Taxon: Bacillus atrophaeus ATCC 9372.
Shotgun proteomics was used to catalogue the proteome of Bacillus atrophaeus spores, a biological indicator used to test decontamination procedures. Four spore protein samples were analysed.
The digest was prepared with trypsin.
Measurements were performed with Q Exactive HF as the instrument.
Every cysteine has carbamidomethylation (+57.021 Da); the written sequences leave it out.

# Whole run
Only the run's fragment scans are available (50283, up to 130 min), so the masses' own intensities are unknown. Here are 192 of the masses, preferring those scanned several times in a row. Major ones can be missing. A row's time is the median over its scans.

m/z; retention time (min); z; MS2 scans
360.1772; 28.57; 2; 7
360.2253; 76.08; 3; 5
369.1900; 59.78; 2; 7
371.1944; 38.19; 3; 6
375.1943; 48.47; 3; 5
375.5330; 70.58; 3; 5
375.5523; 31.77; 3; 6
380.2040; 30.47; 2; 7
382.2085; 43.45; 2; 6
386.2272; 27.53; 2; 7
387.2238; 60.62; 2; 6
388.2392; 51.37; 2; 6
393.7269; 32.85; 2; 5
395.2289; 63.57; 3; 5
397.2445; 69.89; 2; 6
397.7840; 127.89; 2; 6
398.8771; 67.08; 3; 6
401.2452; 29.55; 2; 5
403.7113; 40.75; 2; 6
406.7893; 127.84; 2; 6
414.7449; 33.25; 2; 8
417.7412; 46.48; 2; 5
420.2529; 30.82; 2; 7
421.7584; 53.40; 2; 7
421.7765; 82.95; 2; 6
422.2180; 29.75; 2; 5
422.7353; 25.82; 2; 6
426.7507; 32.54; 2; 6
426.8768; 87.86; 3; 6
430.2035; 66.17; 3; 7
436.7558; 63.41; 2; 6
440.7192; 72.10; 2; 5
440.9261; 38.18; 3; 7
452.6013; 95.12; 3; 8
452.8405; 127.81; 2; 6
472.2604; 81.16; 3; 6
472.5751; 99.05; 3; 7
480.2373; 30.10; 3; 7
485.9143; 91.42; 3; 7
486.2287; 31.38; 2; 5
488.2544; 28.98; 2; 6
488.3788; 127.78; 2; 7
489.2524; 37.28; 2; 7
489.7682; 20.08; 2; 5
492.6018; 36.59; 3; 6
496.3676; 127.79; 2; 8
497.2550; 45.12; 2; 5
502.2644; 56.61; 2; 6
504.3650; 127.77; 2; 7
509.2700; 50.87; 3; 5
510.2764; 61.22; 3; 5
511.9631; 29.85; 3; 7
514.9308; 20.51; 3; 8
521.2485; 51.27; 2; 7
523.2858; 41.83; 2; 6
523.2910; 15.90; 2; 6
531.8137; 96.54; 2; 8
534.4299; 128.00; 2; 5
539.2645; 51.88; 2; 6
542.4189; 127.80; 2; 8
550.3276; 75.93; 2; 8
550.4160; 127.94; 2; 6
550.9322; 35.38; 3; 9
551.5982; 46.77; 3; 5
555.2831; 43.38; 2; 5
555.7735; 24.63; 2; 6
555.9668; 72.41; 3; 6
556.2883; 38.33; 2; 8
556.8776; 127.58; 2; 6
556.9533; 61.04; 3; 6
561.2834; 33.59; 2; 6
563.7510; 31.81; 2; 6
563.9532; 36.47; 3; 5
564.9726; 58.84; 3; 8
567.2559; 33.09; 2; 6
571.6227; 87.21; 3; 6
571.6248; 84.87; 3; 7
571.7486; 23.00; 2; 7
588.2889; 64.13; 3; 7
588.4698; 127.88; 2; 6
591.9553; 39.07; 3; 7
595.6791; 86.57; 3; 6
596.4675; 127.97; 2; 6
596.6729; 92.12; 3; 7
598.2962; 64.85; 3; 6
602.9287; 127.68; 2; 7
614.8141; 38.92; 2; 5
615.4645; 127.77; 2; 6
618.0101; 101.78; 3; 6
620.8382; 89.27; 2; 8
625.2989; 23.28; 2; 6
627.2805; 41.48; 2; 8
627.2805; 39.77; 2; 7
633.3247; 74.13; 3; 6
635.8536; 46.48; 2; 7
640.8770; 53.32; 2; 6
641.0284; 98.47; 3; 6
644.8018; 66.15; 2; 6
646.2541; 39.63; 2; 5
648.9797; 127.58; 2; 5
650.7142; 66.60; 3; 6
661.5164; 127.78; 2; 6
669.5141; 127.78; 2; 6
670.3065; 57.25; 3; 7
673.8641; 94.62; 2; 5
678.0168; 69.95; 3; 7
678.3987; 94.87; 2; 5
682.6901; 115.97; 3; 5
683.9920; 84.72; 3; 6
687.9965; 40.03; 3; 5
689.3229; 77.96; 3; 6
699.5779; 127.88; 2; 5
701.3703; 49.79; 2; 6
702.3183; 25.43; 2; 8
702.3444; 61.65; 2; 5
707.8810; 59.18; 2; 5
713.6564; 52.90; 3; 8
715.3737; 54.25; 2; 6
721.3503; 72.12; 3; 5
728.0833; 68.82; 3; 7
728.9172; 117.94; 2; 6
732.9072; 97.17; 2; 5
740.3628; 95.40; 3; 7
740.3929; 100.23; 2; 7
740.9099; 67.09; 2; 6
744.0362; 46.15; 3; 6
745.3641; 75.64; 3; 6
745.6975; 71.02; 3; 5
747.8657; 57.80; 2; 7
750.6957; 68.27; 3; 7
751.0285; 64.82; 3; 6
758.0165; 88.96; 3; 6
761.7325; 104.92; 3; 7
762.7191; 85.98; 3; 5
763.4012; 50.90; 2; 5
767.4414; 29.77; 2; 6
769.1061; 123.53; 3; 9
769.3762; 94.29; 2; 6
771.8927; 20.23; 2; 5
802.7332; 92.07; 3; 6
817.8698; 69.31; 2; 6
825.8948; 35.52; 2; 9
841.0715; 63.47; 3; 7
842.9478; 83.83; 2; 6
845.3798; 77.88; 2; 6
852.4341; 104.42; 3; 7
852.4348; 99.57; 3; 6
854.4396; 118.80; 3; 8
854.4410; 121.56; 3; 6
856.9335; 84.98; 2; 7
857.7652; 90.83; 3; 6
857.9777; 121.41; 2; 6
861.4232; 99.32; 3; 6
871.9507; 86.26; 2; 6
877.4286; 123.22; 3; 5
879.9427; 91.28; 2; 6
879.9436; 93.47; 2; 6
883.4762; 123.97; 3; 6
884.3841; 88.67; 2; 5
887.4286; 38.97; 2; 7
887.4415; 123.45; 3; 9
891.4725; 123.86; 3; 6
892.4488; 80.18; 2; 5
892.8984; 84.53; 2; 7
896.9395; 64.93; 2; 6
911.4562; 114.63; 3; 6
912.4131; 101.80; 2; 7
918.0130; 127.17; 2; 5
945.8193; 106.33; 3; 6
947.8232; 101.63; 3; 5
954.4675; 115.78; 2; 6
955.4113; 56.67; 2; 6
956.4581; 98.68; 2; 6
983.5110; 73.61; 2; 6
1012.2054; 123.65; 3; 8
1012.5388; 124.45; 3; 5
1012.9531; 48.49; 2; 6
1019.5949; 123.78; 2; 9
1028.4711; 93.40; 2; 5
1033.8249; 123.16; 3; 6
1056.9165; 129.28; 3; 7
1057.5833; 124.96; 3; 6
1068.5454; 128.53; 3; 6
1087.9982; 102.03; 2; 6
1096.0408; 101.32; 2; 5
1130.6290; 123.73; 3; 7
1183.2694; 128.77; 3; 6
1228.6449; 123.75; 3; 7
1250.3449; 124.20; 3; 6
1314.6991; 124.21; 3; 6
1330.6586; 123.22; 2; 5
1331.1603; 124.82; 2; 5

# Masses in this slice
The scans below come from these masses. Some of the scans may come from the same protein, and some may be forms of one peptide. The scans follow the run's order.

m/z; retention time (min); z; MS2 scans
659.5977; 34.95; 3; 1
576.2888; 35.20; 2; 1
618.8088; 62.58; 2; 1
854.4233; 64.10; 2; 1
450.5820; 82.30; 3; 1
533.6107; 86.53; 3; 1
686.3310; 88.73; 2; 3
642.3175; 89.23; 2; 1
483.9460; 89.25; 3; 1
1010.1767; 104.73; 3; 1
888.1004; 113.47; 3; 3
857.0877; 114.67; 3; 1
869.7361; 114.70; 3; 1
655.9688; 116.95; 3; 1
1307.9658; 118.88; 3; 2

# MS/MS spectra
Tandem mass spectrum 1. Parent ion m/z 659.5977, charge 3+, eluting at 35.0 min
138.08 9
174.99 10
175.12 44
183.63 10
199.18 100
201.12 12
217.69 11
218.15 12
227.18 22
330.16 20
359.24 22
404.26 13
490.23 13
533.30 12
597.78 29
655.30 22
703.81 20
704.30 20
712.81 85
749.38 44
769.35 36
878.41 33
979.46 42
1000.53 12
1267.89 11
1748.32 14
Peak annotations: no ion series assigned
Suggested sequence: unknown

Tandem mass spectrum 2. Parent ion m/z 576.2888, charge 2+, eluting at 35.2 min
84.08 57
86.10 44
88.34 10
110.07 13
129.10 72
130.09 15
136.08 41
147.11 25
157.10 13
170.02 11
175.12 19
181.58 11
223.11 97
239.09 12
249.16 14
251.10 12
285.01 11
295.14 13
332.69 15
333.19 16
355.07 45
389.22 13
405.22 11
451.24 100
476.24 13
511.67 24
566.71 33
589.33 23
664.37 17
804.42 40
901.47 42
Peak annotations: y9++ = 451.24, a2 = 223.11, y1-H2O = 129.10, Imm-K-NH3 = 84.08, Imm-L/I = 86.10, y9 = 901.47, Imm-Y = 136.08, y8 = 804.42, y1 = 147.11, y6 = 589.33, y1-NH3 = 130.09, y4 = 389.22, y5 = 476.24, b2 = 251.10
Suggested sequence: SYPSQLSGGQK
ID confidence: very high
Other possibilities: none found

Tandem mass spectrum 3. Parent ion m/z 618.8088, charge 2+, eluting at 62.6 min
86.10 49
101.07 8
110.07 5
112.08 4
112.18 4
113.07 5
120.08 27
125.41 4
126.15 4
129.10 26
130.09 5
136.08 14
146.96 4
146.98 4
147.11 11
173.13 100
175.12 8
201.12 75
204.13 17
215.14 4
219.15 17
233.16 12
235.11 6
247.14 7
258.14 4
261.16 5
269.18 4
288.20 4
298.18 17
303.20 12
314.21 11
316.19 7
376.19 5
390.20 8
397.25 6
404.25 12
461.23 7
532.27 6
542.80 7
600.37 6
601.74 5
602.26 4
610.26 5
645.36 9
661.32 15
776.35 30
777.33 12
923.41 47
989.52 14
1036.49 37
Peak annotations: a2 = 173.13, b2 = 201.12, Imm-L/I = 86.10, y8 = 923.41, y9 = 1036.49, y7 = 776.35, Imm-F = 120.08, y1-H2O = 129.10, y6 = 661.32, internal-IF-CO = 233.16, b3 = 314.21, y1 = 147.11, y3 = 390.20, y4 = 461.23, y5 = 532.27, internal-IFD = 376.19, y1-NH3 = 130.09, internal-IF = 261.16, y2-H2O = 258.14
Suggested sequence: TVIFDEAANEK
ID confidence: very high
Other possibilities: none found

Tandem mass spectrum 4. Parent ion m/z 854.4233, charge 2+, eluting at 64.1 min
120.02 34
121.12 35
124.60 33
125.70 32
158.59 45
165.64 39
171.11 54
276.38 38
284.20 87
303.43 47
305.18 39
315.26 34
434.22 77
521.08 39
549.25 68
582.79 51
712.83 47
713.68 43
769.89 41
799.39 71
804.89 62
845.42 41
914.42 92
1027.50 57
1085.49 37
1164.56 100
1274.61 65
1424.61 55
Peak annotations: y10 = 1164.56, y8 = 914.42, b3 = 284.20, y4 = 434.22, y7 = 799.39, y5 = 549.25, b11 = 1274.61, y14++ = 804.89, y9 = 1027.50, b2 = 171.11, y10++ = 582.79, y12++ = 712.83, parent-H2O++ = 845.42, y3 = 305.18
Suggested sequence: VAIMEHLDHIDESAK
ID confidence: very high
Other possibilities: none found

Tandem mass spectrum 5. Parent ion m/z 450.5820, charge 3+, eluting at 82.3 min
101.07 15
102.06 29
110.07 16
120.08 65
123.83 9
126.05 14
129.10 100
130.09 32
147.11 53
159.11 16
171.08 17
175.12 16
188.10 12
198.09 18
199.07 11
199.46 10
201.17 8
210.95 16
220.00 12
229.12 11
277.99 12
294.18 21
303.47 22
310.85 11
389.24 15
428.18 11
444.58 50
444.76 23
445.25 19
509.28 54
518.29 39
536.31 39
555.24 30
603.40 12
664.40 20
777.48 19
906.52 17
Peak annotations: y1-H2O = 129.10, Imm-F = 120.08, y8-H2O++ = 509.28, y1 = 147.11, parent-H2O+++ = 444.58, y8++ = 518.29, y4 = 536.31, y1-NH3 = 130.09, b5-H2O = 555.24, Imm-E = 102.06, y7-H2O++ = 444.76, y2 = 294.18, y5 = 664.40, y7-NH3++ = 445.25, y6 = 777.48, b2-H2O = 198.09, y7 = 906.52, y6++ = 389.24, a1 = 101.07, a2 = 188.10, internal-VE = 229.12, b2-NH3 = 199.07
Suggested sequence: QSVEEIKELFK
ID confidence: very high
Other possibilities: none found

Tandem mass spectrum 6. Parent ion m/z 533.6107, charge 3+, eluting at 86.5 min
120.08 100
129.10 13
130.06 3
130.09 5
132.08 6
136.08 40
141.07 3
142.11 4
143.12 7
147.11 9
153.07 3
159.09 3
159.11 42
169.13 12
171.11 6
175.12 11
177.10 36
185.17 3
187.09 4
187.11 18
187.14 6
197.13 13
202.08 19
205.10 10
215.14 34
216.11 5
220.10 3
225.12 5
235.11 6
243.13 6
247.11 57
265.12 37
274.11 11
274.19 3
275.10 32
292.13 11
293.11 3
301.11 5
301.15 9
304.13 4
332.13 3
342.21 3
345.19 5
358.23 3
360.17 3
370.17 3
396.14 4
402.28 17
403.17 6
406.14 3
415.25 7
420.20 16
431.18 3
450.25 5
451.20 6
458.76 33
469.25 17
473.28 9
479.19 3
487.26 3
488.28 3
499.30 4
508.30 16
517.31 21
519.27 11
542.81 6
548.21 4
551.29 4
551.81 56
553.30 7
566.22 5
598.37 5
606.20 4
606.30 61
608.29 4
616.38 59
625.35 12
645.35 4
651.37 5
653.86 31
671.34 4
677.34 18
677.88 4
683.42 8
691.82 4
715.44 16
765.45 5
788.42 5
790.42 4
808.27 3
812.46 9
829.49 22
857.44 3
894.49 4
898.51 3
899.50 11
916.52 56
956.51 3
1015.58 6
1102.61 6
Peak annotations: Imm-F = 120.08, y5 = 616.38, y8 = 916.52, y10++ = 551.81, internal-SV-CO = 159.11, Imm-Y = 136.08, a2 = 265.12, internal-GF-CO = 177.10, y8++ = 458.76, b2-H2O = 275.10, y12++ = 653.86, y7 = 829.49, y4 = 517.31, internal-SN = 202.08, internal-SV = 187.11, y3 = 402.28, y9++ = 508.30, y6 = 715.44, y1-H2O = 129.10, y11++ = 625.35, internal-GFS = 292.13, y8-NH3 = 899.50, internal-GF = 205.10, y1 = 147.11, y7-NH3 = 812.46, internal-VSN = 301.15, y7++ = 415.25, y9 = 1015.58, internal-FS = 235.11, y10 = 1102.61, y10-H2O++ = 542.81, b5-H2O = 566.22, y1-NH3 = 130.09, y8-NH3++ = 450.25, y5-H2O = 598.37, y12-NH3++ = 645.35, y4-H2O = 499.30, b3-H2O = 332.13, b2 = 293.11, y6++ = 358.23, b4-H2O = 479.19, y8-H2O = 898.51
Suggested sequence: EYGFSVSNVVDRVK
ID confidence: very high
Other possibilities: none found

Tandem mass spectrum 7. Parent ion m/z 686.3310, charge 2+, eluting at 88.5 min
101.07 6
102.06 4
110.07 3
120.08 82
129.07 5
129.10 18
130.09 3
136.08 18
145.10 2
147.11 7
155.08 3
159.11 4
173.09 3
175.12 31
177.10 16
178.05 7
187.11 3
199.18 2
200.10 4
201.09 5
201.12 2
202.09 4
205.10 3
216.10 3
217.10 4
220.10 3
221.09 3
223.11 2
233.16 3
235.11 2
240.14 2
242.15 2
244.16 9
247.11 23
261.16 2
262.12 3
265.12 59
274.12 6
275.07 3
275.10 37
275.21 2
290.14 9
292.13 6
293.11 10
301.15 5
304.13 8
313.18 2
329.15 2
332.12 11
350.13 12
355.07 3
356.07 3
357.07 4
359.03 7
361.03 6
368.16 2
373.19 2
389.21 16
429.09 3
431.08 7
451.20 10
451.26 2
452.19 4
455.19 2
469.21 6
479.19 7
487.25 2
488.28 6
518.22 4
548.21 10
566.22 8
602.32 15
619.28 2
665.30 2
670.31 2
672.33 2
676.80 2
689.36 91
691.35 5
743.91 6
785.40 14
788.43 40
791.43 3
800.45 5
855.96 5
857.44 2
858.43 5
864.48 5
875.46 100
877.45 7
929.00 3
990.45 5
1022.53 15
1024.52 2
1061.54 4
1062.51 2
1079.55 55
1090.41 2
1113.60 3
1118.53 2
Compared with scan 6, the neutral mass is about 227.16 Da lighter. Recurring here: scan 6's b2. Moved by the same mass: scan 6's y3 to 175.12 (y1 here), y4 to 290.14 (y2 here), y5 to 389.21 (y3 here), y6 to 488.28 (y4 here), y7 to 602.32 (y5 here).
Peak annotations: y8 = 875.46, y6 = 689.36, Imm-F = 120.08, a2 = 265.12, y10 = 1079.55, y7 = 788.43, b2-H2O = 275.10, y1 = 175.12, Imm-Y = 136.08, internal-GF-CO = 177.10, y3 = 389.21, y9 = 1022.53, y5 = 602.32, b3 = 350.13, b3-H2O = 332.12, b2 = 293.11, y2 = 290.14, b5-H2O = 566.22, b4-H2O = 479.19, y4 = 488.28, internal-GFS = 292.13, internal-GFS-H2O = 274.12, y8-NH3 = 858.43, internal-VSN = 301.15, internal-SV-CO = 159.11, internal-FS-H2O = 217.10, a1 = 102.06, y10-H2O = 1061.54, internal-SV = 187.11, internal-GF = 205.10, internal-YG = 221.09, internal-FS = 235.11, y8-H2O = 857.44, y6-NH3 = 672.33, internal-YGFS = 455.19, internal-YGF = 368.16
Suggested sequence: EYGFSVSNVVDR
ID confidence: very high
Other possibilities: none found

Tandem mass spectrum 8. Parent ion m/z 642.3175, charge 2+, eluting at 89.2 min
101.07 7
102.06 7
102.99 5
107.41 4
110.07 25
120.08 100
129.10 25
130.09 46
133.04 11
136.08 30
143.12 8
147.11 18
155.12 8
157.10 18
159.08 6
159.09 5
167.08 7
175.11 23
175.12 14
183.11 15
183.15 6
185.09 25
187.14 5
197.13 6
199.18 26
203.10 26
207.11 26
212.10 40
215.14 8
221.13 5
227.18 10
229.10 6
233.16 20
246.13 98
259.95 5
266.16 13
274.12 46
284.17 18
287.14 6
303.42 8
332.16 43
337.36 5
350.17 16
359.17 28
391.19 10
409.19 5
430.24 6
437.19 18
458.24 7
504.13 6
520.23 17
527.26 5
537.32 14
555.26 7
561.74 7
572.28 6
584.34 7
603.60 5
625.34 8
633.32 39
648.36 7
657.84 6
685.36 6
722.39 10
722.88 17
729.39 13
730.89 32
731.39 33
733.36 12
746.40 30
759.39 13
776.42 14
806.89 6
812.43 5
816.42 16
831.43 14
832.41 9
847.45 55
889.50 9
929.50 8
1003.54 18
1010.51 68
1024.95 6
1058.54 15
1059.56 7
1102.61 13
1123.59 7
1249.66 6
Peak annotations: a2 = 246.13, y8 = 1010.51, y7 = 847.45, b2 = 274.12, y5 = 633.32, Imm-Y = 136.08, y6 = 746.40, b3 = 437.19, y1 = 175.12, a1 = 133.04, y3 = 391.19, Imm-E = 102.06, y9 = 1123.59, y2-NH3 = 287.14, a3 = 409.19
Suggested sequence: CLYTILESER
ID confidence: very high
Other possibilities: none found
Apparently also in the isolation window: TTFLPNFVNIQNHIHK, 3+, precursor 641.68. Ions: y1 = 147.11, b2 = 203.10, y2 = 284.17, b3 = 350.17, y6 = 776.42, y7 = 889.50, y8 = 1003.54, y9 = 1102.61

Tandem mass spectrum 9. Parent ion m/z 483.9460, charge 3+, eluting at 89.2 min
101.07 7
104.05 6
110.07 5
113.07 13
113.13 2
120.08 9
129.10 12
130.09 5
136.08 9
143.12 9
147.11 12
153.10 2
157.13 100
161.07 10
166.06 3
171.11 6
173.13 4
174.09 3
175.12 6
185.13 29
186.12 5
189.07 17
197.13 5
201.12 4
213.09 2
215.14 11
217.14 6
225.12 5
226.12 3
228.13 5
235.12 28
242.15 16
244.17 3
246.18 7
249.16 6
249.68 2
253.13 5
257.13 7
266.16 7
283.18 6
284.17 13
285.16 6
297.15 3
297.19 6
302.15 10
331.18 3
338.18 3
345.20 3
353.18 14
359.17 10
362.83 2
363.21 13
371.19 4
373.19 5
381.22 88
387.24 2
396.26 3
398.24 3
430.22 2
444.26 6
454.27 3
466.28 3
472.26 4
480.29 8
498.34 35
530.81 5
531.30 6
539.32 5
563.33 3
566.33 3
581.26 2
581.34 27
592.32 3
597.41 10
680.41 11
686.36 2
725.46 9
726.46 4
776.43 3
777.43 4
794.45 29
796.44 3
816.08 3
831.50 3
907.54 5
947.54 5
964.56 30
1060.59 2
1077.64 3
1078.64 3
Peak annotations: a2 = 157.13, y3 = 381.22, y9 = 964.56, b2 = 185.13, y7 = 794.45, internal-PH = 235.12, y5 = 581.34, internal-GM = 189.07, b3 = 242.15, y3-H2O = 363.21, y2 = 284.17, y1-H2O = 129.10, y1 = 147.11, y6 = 680.41, internal-GM-CO = 161.07, internal-LGM = 302.15, internal-GMIG = 359.17, internal-LG-CO = 143.12, y4 = 480.29, y2-H2O = 266.16, internal-GIN = 285.16, Imm-M = 104.05, internal-LG = 171.11, y1-NH3 = 130.09, internal-IN = 228.13, y10-NH3++ = 530.81, Imm-H = 110.07, internal-VP = 197.13, y10++ = 539.32, b4 = 373.19, y8 = 907.54, internal-VT = 201.12, internal-VT-CO = 173.13, y7-NH3 = 777.43, y10 isotope = 1078.64, internal-IGIN = 398.24, y8++ = 454.27, y10 = 1077.64, y5-H2O = 563.33, a4 = 345.20
Suggested sequence: ALGMIGINVTVPHK
ID confidence: very high
Other possibilities: none found
Apparently also in the isolation window: ELQVPLIR, 2+, precursor 484.30. Ions: y1 = 175.12, b3 = 371.19, y4 = 498.34, y5 = 597.41, y6 = 725.46

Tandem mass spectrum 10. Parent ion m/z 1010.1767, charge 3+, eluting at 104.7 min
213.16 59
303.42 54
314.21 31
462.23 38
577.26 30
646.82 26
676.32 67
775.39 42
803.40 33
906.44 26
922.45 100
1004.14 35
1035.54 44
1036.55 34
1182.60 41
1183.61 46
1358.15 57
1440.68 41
Peak annotations: y8 = 922.45, y6 = 676.32, b2 = 213.16, y23++ = 1358.15, y10 isotope = 1183.61, y9 = 1035.54, y7 = 775.39, y10 = 1182.60, y12 = 1440.68, y4 = 462.23, b3 = 314.21, y5 = 577.26
Suggested sequence: VLTPGKEYEVKNETEEFLFVVDNSNK
ID confidence: high
Other possibilities: none found

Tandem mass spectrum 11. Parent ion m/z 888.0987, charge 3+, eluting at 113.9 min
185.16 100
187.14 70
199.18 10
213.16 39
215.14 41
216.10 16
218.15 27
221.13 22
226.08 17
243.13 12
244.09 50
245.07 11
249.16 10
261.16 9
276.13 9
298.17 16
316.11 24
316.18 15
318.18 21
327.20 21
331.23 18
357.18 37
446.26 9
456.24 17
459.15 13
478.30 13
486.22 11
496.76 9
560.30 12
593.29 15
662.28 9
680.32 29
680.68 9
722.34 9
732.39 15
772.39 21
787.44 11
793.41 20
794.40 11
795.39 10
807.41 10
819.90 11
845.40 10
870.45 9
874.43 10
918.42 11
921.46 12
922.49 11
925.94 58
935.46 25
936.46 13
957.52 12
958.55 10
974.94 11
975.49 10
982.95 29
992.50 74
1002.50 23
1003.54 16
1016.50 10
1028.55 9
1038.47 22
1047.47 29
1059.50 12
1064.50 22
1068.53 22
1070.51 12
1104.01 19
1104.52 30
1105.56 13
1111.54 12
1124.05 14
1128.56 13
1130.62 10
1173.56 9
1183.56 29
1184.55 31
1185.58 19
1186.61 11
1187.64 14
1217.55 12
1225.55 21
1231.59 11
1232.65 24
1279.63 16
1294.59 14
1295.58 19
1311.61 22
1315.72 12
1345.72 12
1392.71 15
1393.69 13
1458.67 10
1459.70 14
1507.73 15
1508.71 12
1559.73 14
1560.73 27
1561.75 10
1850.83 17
Peak annotations: a2 = 185.16, y15++ = 925.94, b2 = 213.16, internal-INE = 357.18, y18++ isotope = 1104.52, y17++ = 1047.47, y16++ = 982.95, y2 = 218.15, y7 = 935.46, y17-H2O++ = 1038.47, y8 = 1064.50, b3 = 327.20, y20++ = 1225.55, y6 = 772.39, y18++ = 1104.01, y3 = 331.23, b4 = 456.24, y15 = 1850.83, y10 = 1279.63, y12 = 1507.73, y11 = 1392.71, internal-PDMD = 459.15, y4 = 478.30, y13++ = 819.90, b7-H2O = 794.40, y7-NH3 = 918.42, b7-NH3 = 795.39
Suggested sequence: VINELENPDMDLSKEYMYFLAK
ID confidence: very high
Other possibilities: none found
Apparently also in the isolation window: TITFQDFQLSSDLMK, 2+, precursor 887.44. Ions: b2 = 215.14, b3 = 316.18, y5 = 593.29, y6 = 680.32, y7 = 793.41, y8 = 921.46, y9 = 1068.53, y10 = 1183.56, y11 = 1311.61, y13 = 1559.73

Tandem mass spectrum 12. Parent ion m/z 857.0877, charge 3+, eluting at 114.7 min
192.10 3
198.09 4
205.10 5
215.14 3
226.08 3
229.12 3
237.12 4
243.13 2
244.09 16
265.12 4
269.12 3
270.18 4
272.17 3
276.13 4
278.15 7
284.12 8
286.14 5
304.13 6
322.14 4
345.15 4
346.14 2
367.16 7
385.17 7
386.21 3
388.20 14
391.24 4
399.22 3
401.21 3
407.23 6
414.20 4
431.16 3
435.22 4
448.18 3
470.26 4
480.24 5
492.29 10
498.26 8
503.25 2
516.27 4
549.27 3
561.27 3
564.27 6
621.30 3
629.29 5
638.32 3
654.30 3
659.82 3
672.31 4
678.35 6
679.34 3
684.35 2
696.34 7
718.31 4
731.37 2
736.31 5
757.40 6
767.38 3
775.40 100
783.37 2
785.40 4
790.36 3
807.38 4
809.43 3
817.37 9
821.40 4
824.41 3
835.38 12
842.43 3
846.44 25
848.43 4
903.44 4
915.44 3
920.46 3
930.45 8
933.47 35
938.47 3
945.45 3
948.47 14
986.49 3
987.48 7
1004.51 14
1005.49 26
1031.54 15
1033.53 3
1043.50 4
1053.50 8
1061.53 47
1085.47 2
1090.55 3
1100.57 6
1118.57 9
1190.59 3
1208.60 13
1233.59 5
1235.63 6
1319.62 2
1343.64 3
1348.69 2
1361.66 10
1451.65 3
Peak annotations: y7 = 775.40, y11 = 1061.53, y9 = 933.47, b10 = 1005.49, y8 = 846.44, internal-DQ = 244.09, y7++ = 388.20, b9 = 948.47, y10 = 1004.51, y12 = 1208.60, b8 = 835.38, y4 = 492.29, b13 = 1361.66, b11 = 1118.57, b8-H2O = 817.37, internal-PGE = 284.12, b9-H2O = 930.45, internal-PGETI = 498.26, b10-H2O = 987.48, y2 = 278.15, b3-H2O = 304.13, b11-H2O = 1100.57, b5 = 564.27, y6 = 678.35, a4 = 407.23, y7-H2O = 757.40, internal-GID = 286.14, b12 = 1233.59, internal-PGETIM = 629.29, b7 = 736.31, internal-FG = 205.10, b2 = 265.12, y3 = 391.24, a8 = 807.38, b7-H2O = 718.31, internal-GIDQ = 414.20, a2 = 237.12, internal-VLG = 270.18, b3 = 322.14, b4 = 435.22, internal-QF = 276.13, y10-H2O = 986.49, internal-DQFG = 448.18, internal-TI = 215.14, b13-H2O = 1343.64, y12-H2O = 1190.59, y13-H2O++ = 659.82, internal-ID = 229.12, internal-LGID = 399.22, internal-LE = 243.13, y13-NH3 = 1319.62
Suggested sequence: YTGLEGDVLGIDQFGASAPGETIMK
ID confidence: very high
Other possibilities: none found

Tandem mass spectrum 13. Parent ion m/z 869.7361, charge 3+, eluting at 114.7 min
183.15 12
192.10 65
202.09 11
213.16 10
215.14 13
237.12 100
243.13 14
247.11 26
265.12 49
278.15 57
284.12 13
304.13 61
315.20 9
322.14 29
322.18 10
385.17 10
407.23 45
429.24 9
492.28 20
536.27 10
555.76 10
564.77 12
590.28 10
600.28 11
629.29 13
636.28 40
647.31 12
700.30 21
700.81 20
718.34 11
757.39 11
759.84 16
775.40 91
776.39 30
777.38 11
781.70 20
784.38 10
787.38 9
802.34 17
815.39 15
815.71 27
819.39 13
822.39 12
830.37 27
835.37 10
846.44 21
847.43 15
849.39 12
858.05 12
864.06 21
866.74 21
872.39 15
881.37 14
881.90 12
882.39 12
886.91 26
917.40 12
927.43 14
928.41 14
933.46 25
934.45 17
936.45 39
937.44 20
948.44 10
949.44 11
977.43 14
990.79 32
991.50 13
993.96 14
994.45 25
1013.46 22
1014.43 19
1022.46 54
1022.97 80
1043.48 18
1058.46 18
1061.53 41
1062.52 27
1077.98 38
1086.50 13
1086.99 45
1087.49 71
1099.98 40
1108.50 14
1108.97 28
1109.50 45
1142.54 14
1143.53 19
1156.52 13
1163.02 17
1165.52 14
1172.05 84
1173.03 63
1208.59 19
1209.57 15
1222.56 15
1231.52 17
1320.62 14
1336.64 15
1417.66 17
Relative to scan 12, the neutral mass is about 37.95 Da heavier. Recurring here: scan 12's b8, y2, y4, y7, y8, y9, y11 and y12.
Peak annotations: a2 = 237.12, y7 = 775.40, y23++ = 1172.05, y20++ isotope = 1022.97, y21++ isotope = 1087.49, b3-H2O = 304.13, y2 = 278.15, y20++ = 1022.46, b2 = 265.12, y21++ = 1086.99, y11 = 1061.53, y18++ = 936.45, y21-H2O++ = 1077.98, b3 = 322.14, y16++ = 830.37, b2-H2O = 247.11, y17++ = 886.91, y19++ isotope = 994.45, y9 = 933.46, y20-H2O++ = 1013.46, y8 = 846.44, parent-NH3+++ = 864.06, y23+++ = 781.70, y4 = 492.28, y12 = 1208.59, y22++ = 1143.53, y23-H2O++ = 1163.02, y13 = 1336.64, y24++ = 1222.56, y19++ = 993.96, y18-H2O++ = 927.43, internal-LE = 243.13, internal-PGE = 284.12, internal-PGETIM = 629.29, internal-TI = 215.14, y7-H2O = 757.39, b8 = 835.37, internal-VL = 213.16, internal-PGET = 385.17
Suggested sequence: YTGLEGDVLGIDQFGASAPGETIMK, carrying a calcium ion in place of two protons (+37.947 Da) at an undetermined site
ID confidence: high
Other possibilities: none found

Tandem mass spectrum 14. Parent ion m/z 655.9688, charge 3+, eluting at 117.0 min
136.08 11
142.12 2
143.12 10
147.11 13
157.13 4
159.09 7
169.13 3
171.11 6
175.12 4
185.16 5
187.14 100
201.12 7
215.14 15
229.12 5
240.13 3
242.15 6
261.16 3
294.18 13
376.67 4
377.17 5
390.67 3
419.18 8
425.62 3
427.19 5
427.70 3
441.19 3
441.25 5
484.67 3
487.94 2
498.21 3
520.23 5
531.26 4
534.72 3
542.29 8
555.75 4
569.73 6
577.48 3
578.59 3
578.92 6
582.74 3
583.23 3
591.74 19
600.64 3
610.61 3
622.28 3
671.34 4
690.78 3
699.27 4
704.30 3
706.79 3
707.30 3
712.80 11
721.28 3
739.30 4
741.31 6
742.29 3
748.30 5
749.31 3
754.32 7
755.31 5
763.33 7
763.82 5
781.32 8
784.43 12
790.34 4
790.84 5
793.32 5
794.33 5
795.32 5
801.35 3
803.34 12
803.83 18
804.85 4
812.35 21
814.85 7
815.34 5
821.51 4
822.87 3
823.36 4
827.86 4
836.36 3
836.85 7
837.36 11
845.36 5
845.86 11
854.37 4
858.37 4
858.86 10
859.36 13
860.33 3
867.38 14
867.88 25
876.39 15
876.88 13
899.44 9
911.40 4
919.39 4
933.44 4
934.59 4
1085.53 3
Peak annotations: no ion series assigned
Suggested sequence: no peptide assigned

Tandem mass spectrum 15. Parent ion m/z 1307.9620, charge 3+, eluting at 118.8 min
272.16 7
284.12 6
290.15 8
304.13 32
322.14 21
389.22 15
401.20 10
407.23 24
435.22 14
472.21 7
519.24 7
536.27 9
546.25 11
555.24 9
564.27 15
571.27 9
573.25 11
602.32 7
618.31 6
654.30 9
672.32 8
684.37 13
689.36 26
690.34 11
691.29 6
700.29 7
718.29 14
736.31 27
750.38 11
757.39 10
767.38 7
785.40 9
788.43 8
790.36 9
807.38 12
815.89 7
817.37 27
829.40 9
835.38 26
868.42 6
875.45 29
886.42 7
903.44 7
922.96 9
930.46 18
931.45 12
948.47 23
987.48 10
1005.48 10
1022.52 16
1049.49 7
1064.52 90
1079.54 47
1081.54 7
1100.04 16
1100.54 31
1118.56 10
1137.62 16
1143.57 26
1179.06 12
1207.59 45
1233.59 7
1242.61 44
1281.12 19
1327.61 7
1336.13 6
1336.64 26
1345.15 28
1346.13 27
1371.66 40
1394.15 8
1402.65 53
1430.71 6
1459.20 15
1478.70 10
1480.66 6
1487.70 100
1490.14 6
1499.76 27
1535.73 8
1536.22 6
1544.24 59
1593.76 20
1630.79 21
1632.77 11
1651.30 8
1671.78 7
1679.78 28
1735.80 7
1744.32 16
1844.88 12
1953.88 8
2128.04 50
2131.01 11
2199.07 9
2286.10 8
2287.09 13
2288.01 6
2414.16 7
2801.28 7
Compared with scan 12, this peptide measures about 1352.62 Da heavier. Shared peaks include that scan's b4, b5, b7, b8, b9, b10, b11 and b12. Shifted by that mass, divided by the ion's charge: that scan's y2 to 1630.79 (y14 here), y4 to 1844.88 (y16 here), y7 to 2128.04 (y19 here), y7++ to 1064.52 (y19++ here), y8 to 2199.07 (y20 here).
Peak annotations: y28++ = 1487.70, y19++ = 1064.52, y29++ = 1544.24, y26++ = 1402.65, y19 = 2128.04, y10 = 1079.54, y23++ = 1207.59, y11 = 1242.61, y12 = 1371.66, b3-H2O = 304.13, b11-H2O = 1100.54, y8 = 875.45, y25++ = 1345.15, y13 = 1499.76, b7 = 736.31, b8-H2O = 817.37, y6 = 689.36, b8 = 835.38, y21++ = 1143.57, y25-NH3++ = 1336.64, a4 = 407.23, b9 = 948.47, y14 = 1630.79, b3 = 322.14, y30++ = 1593.76, y24++ = 1281.12, b9-H2O = 930.46, y33++ = 1744.32, y20++ = 1100.04, y9 = 1022.52, b5 = 564.27, y27++ = 1459.20, y3 = 389.22, b7-H2O = 718.29, b4 = 435.22, y21 isotope = 2287.09, y14-NH3++ = 807.38, y22++ = 1179.06, y16 = 1844.88, y13++ = 750.38, b5-H2O = 546.25, y28-H2O++ = 1478.70, b11 = 1118.56, b10 = 1005.48, internal-TGLE = 401.20, y17++ = 987.48, y16++ = 922.96, a5 = 536.27, y20 = 2199.07, y26-NH3++ = 1394.15, y21 = 2286.10, y2 = 290.15, y7 = 788.43, y29-NH3++ = 1535.73, y31++ = 1651.30, y23 = 2414.16, y33-NH3++ = 1735.80, y14++ = 815.89, internal-TGL = 272.16, b12 = 1233.59, y5 = 602.32, y25-H2O++ = 1336.13, internal-PGE = 284.12
Suggested sequence: YTGLEGDVLGIDQFGASAPGETIMKEYGFSVSNVVDR
ID confidence: very high
Other possibilities: none found

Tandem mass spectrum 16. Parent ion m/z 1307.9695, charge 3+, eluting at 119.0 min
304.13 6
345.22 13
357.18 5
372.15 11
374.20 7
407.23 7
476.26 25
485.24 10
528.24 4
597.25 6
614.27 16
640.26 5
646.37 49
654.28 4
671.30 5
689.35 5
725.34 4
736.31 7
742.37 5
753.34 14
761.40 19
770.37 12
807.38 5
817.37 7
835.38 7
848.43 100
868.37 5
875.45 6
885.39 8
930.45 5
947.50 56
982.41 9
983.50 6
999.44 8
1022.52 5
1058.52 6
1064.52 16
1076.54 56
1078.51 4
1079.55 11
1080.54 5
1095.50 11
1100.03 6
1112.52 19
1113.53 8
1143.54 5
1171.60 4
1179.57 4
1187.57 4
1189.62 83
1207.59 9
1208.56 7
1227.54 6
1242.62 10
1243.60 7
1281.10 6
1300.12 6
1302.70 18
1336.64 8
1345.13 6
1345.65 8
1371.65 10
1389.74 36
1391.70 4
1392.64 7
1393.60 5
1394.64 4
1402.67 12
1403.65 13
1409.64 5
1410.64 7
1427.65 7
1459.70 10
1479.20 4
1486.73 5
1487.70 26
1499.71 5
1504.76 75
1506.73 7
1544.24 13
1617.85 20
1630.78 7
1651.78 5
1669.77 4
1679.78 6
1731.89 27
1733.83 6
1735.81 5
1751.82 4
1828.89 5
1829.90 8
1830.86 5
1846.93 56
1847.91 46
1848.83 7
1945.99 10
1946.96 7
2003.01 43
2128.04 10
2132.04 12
Same precursor as scan 15 and at about the same time. The peaks in common include scan 15's y19++, y20++, y23++, y24++, y25++, y26++, y28++ and y29++.
Peak annotations: y28++ = 1487.70, y19++ = 1064.52, y29++ = 1544.24, y26++ = 1402.67, y10 = 1079.55, y11 = 1242.62, y19 = 2128.04, y12 = 1371.65, y23++ = 1207.59, y25-NH3++ = 1336.64, b7 = 736.31, b8 = 835.38, b8-H2O = 817.37, y14 = 1630.78, y24++ = 1281.10, y25++ = 1345.13, b3-H2O = 304.13, y8 = 875.45, y32++ = 1679.78, y20++ = 1100.03, b32-H2O++ = 1651.78, y6 = 689.35, y21++ = 1143.54, b9-H2O = 930.45, y14-NH3++ = 807.38, y9 = 1022.52, y33-NH3++ = 1735.81, y13 = 1499.71, y28-NH3++ = 1479.20
Suggested sequence: YTGLEGDVLGIDQFGASAPGETIMKEYGFSVSNVVDR
ID confidence: high
Other possibilities: none found
Apparently also in the isolation window: IENQEGVDNIDSILEVSDGLMVAR, 2+, precursor 1308.64. Ions: y3 = 345.22, b3 = 357.18, y4 = 476.26, b5 = 614.27, y6 = 646.37, b6 = 671.30, y7 = 761.40, b7 = 770.37, y8 = 848.43, b8 = 885.39, y9 = 947.50, y10 = 1076.54, b10 = 1112.52, y11 = 1189.62, b11 = 1227.54, y12 = 1302.70, y13 = 1389.74, b13 = 1427.65, y14 = 1504.76, y15 = 1617.85, b15 = 1669.77, y16 = 1731.89, y19 = 2003.01, y20 = 2132.04

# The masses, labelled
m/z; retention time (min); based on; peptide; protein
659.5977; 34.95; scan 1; unknown; -
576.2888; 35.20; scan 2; SYPSQLSGGQK; Methionine ABC transporter (ATP-binding protein) (A0ABM5M171)
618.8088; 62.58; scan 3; TVIFDEAANEK; DGQHR domain-containing protein (A0ABN3ZAB1)
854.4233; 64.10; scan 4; VAIMEHLDHIDESAK; aroE
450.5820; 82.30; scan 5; QSVEEIKELFK; DGQHR domain-containing protein (A0ABN3ZAB1)
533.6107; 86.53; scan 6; EYGFSVSNVVDRVK; Transketolase (A0ABM5LWU4)
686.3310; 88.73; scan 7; EYGFSVSNVVDR; Transketolase (A0ABM5LWU4)
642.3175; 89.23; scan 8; CLYTILESER; DGQHR domain-containing protein (A0ABN3ZAB1)
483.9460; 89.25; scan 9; ALGMIGINVTVPHK; aroE
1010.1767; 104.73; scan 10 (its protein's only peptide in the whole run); VLTPGKEYEVKNETEEFLFVVDNSNK; YozC (A0ABN3ZDR6) (rests on one peptide)
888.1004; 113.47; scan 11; VINELENPDMDLSKEYMYFLAK; DGQHR domain-containing protein (A0ABN3ZAB1)
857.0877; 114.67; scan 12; YTGLEGDVLGIDQFGASAPGETIMK; Transketolase (A0ABM5LWU4)
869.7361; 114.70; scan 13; YTGLEGDVLGIDQFGASAPGETIMK plus a calcium ion in place of two protons (+37.947 Da), site not determined; Transketolase (A0ABM5LWU4)
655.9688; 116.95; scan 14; unknown; -
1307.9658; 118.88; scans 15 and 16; YTGLEGDVLGIDQFGASAPGETIMKEYGFSVSNVVDR; Transketolase (A0ABM5LWU4)

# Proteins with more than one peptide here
- Scans 3, 5, 8 and 11: 4 peptides of DGQHR domain-containing protein (BATR1942_07685, A0ABN3ZAB1). These scans cover residues 2-12, 51-82 and 174-184 of its 463 residues.
- Scans 4 and 9: 2 peptides of Shikimate dehydrogenase (NADP(+)) (aroE, A0ABM5LZ85). These scans cover residues 53-81 of its 280 residues.
- Scans 6, 7, 12, 13, 15 and 16: 4 peptides of Transketolase (BATR1942_06975, A0ABM5LWU4). These scans cover residues 624-662 of its 667 residues.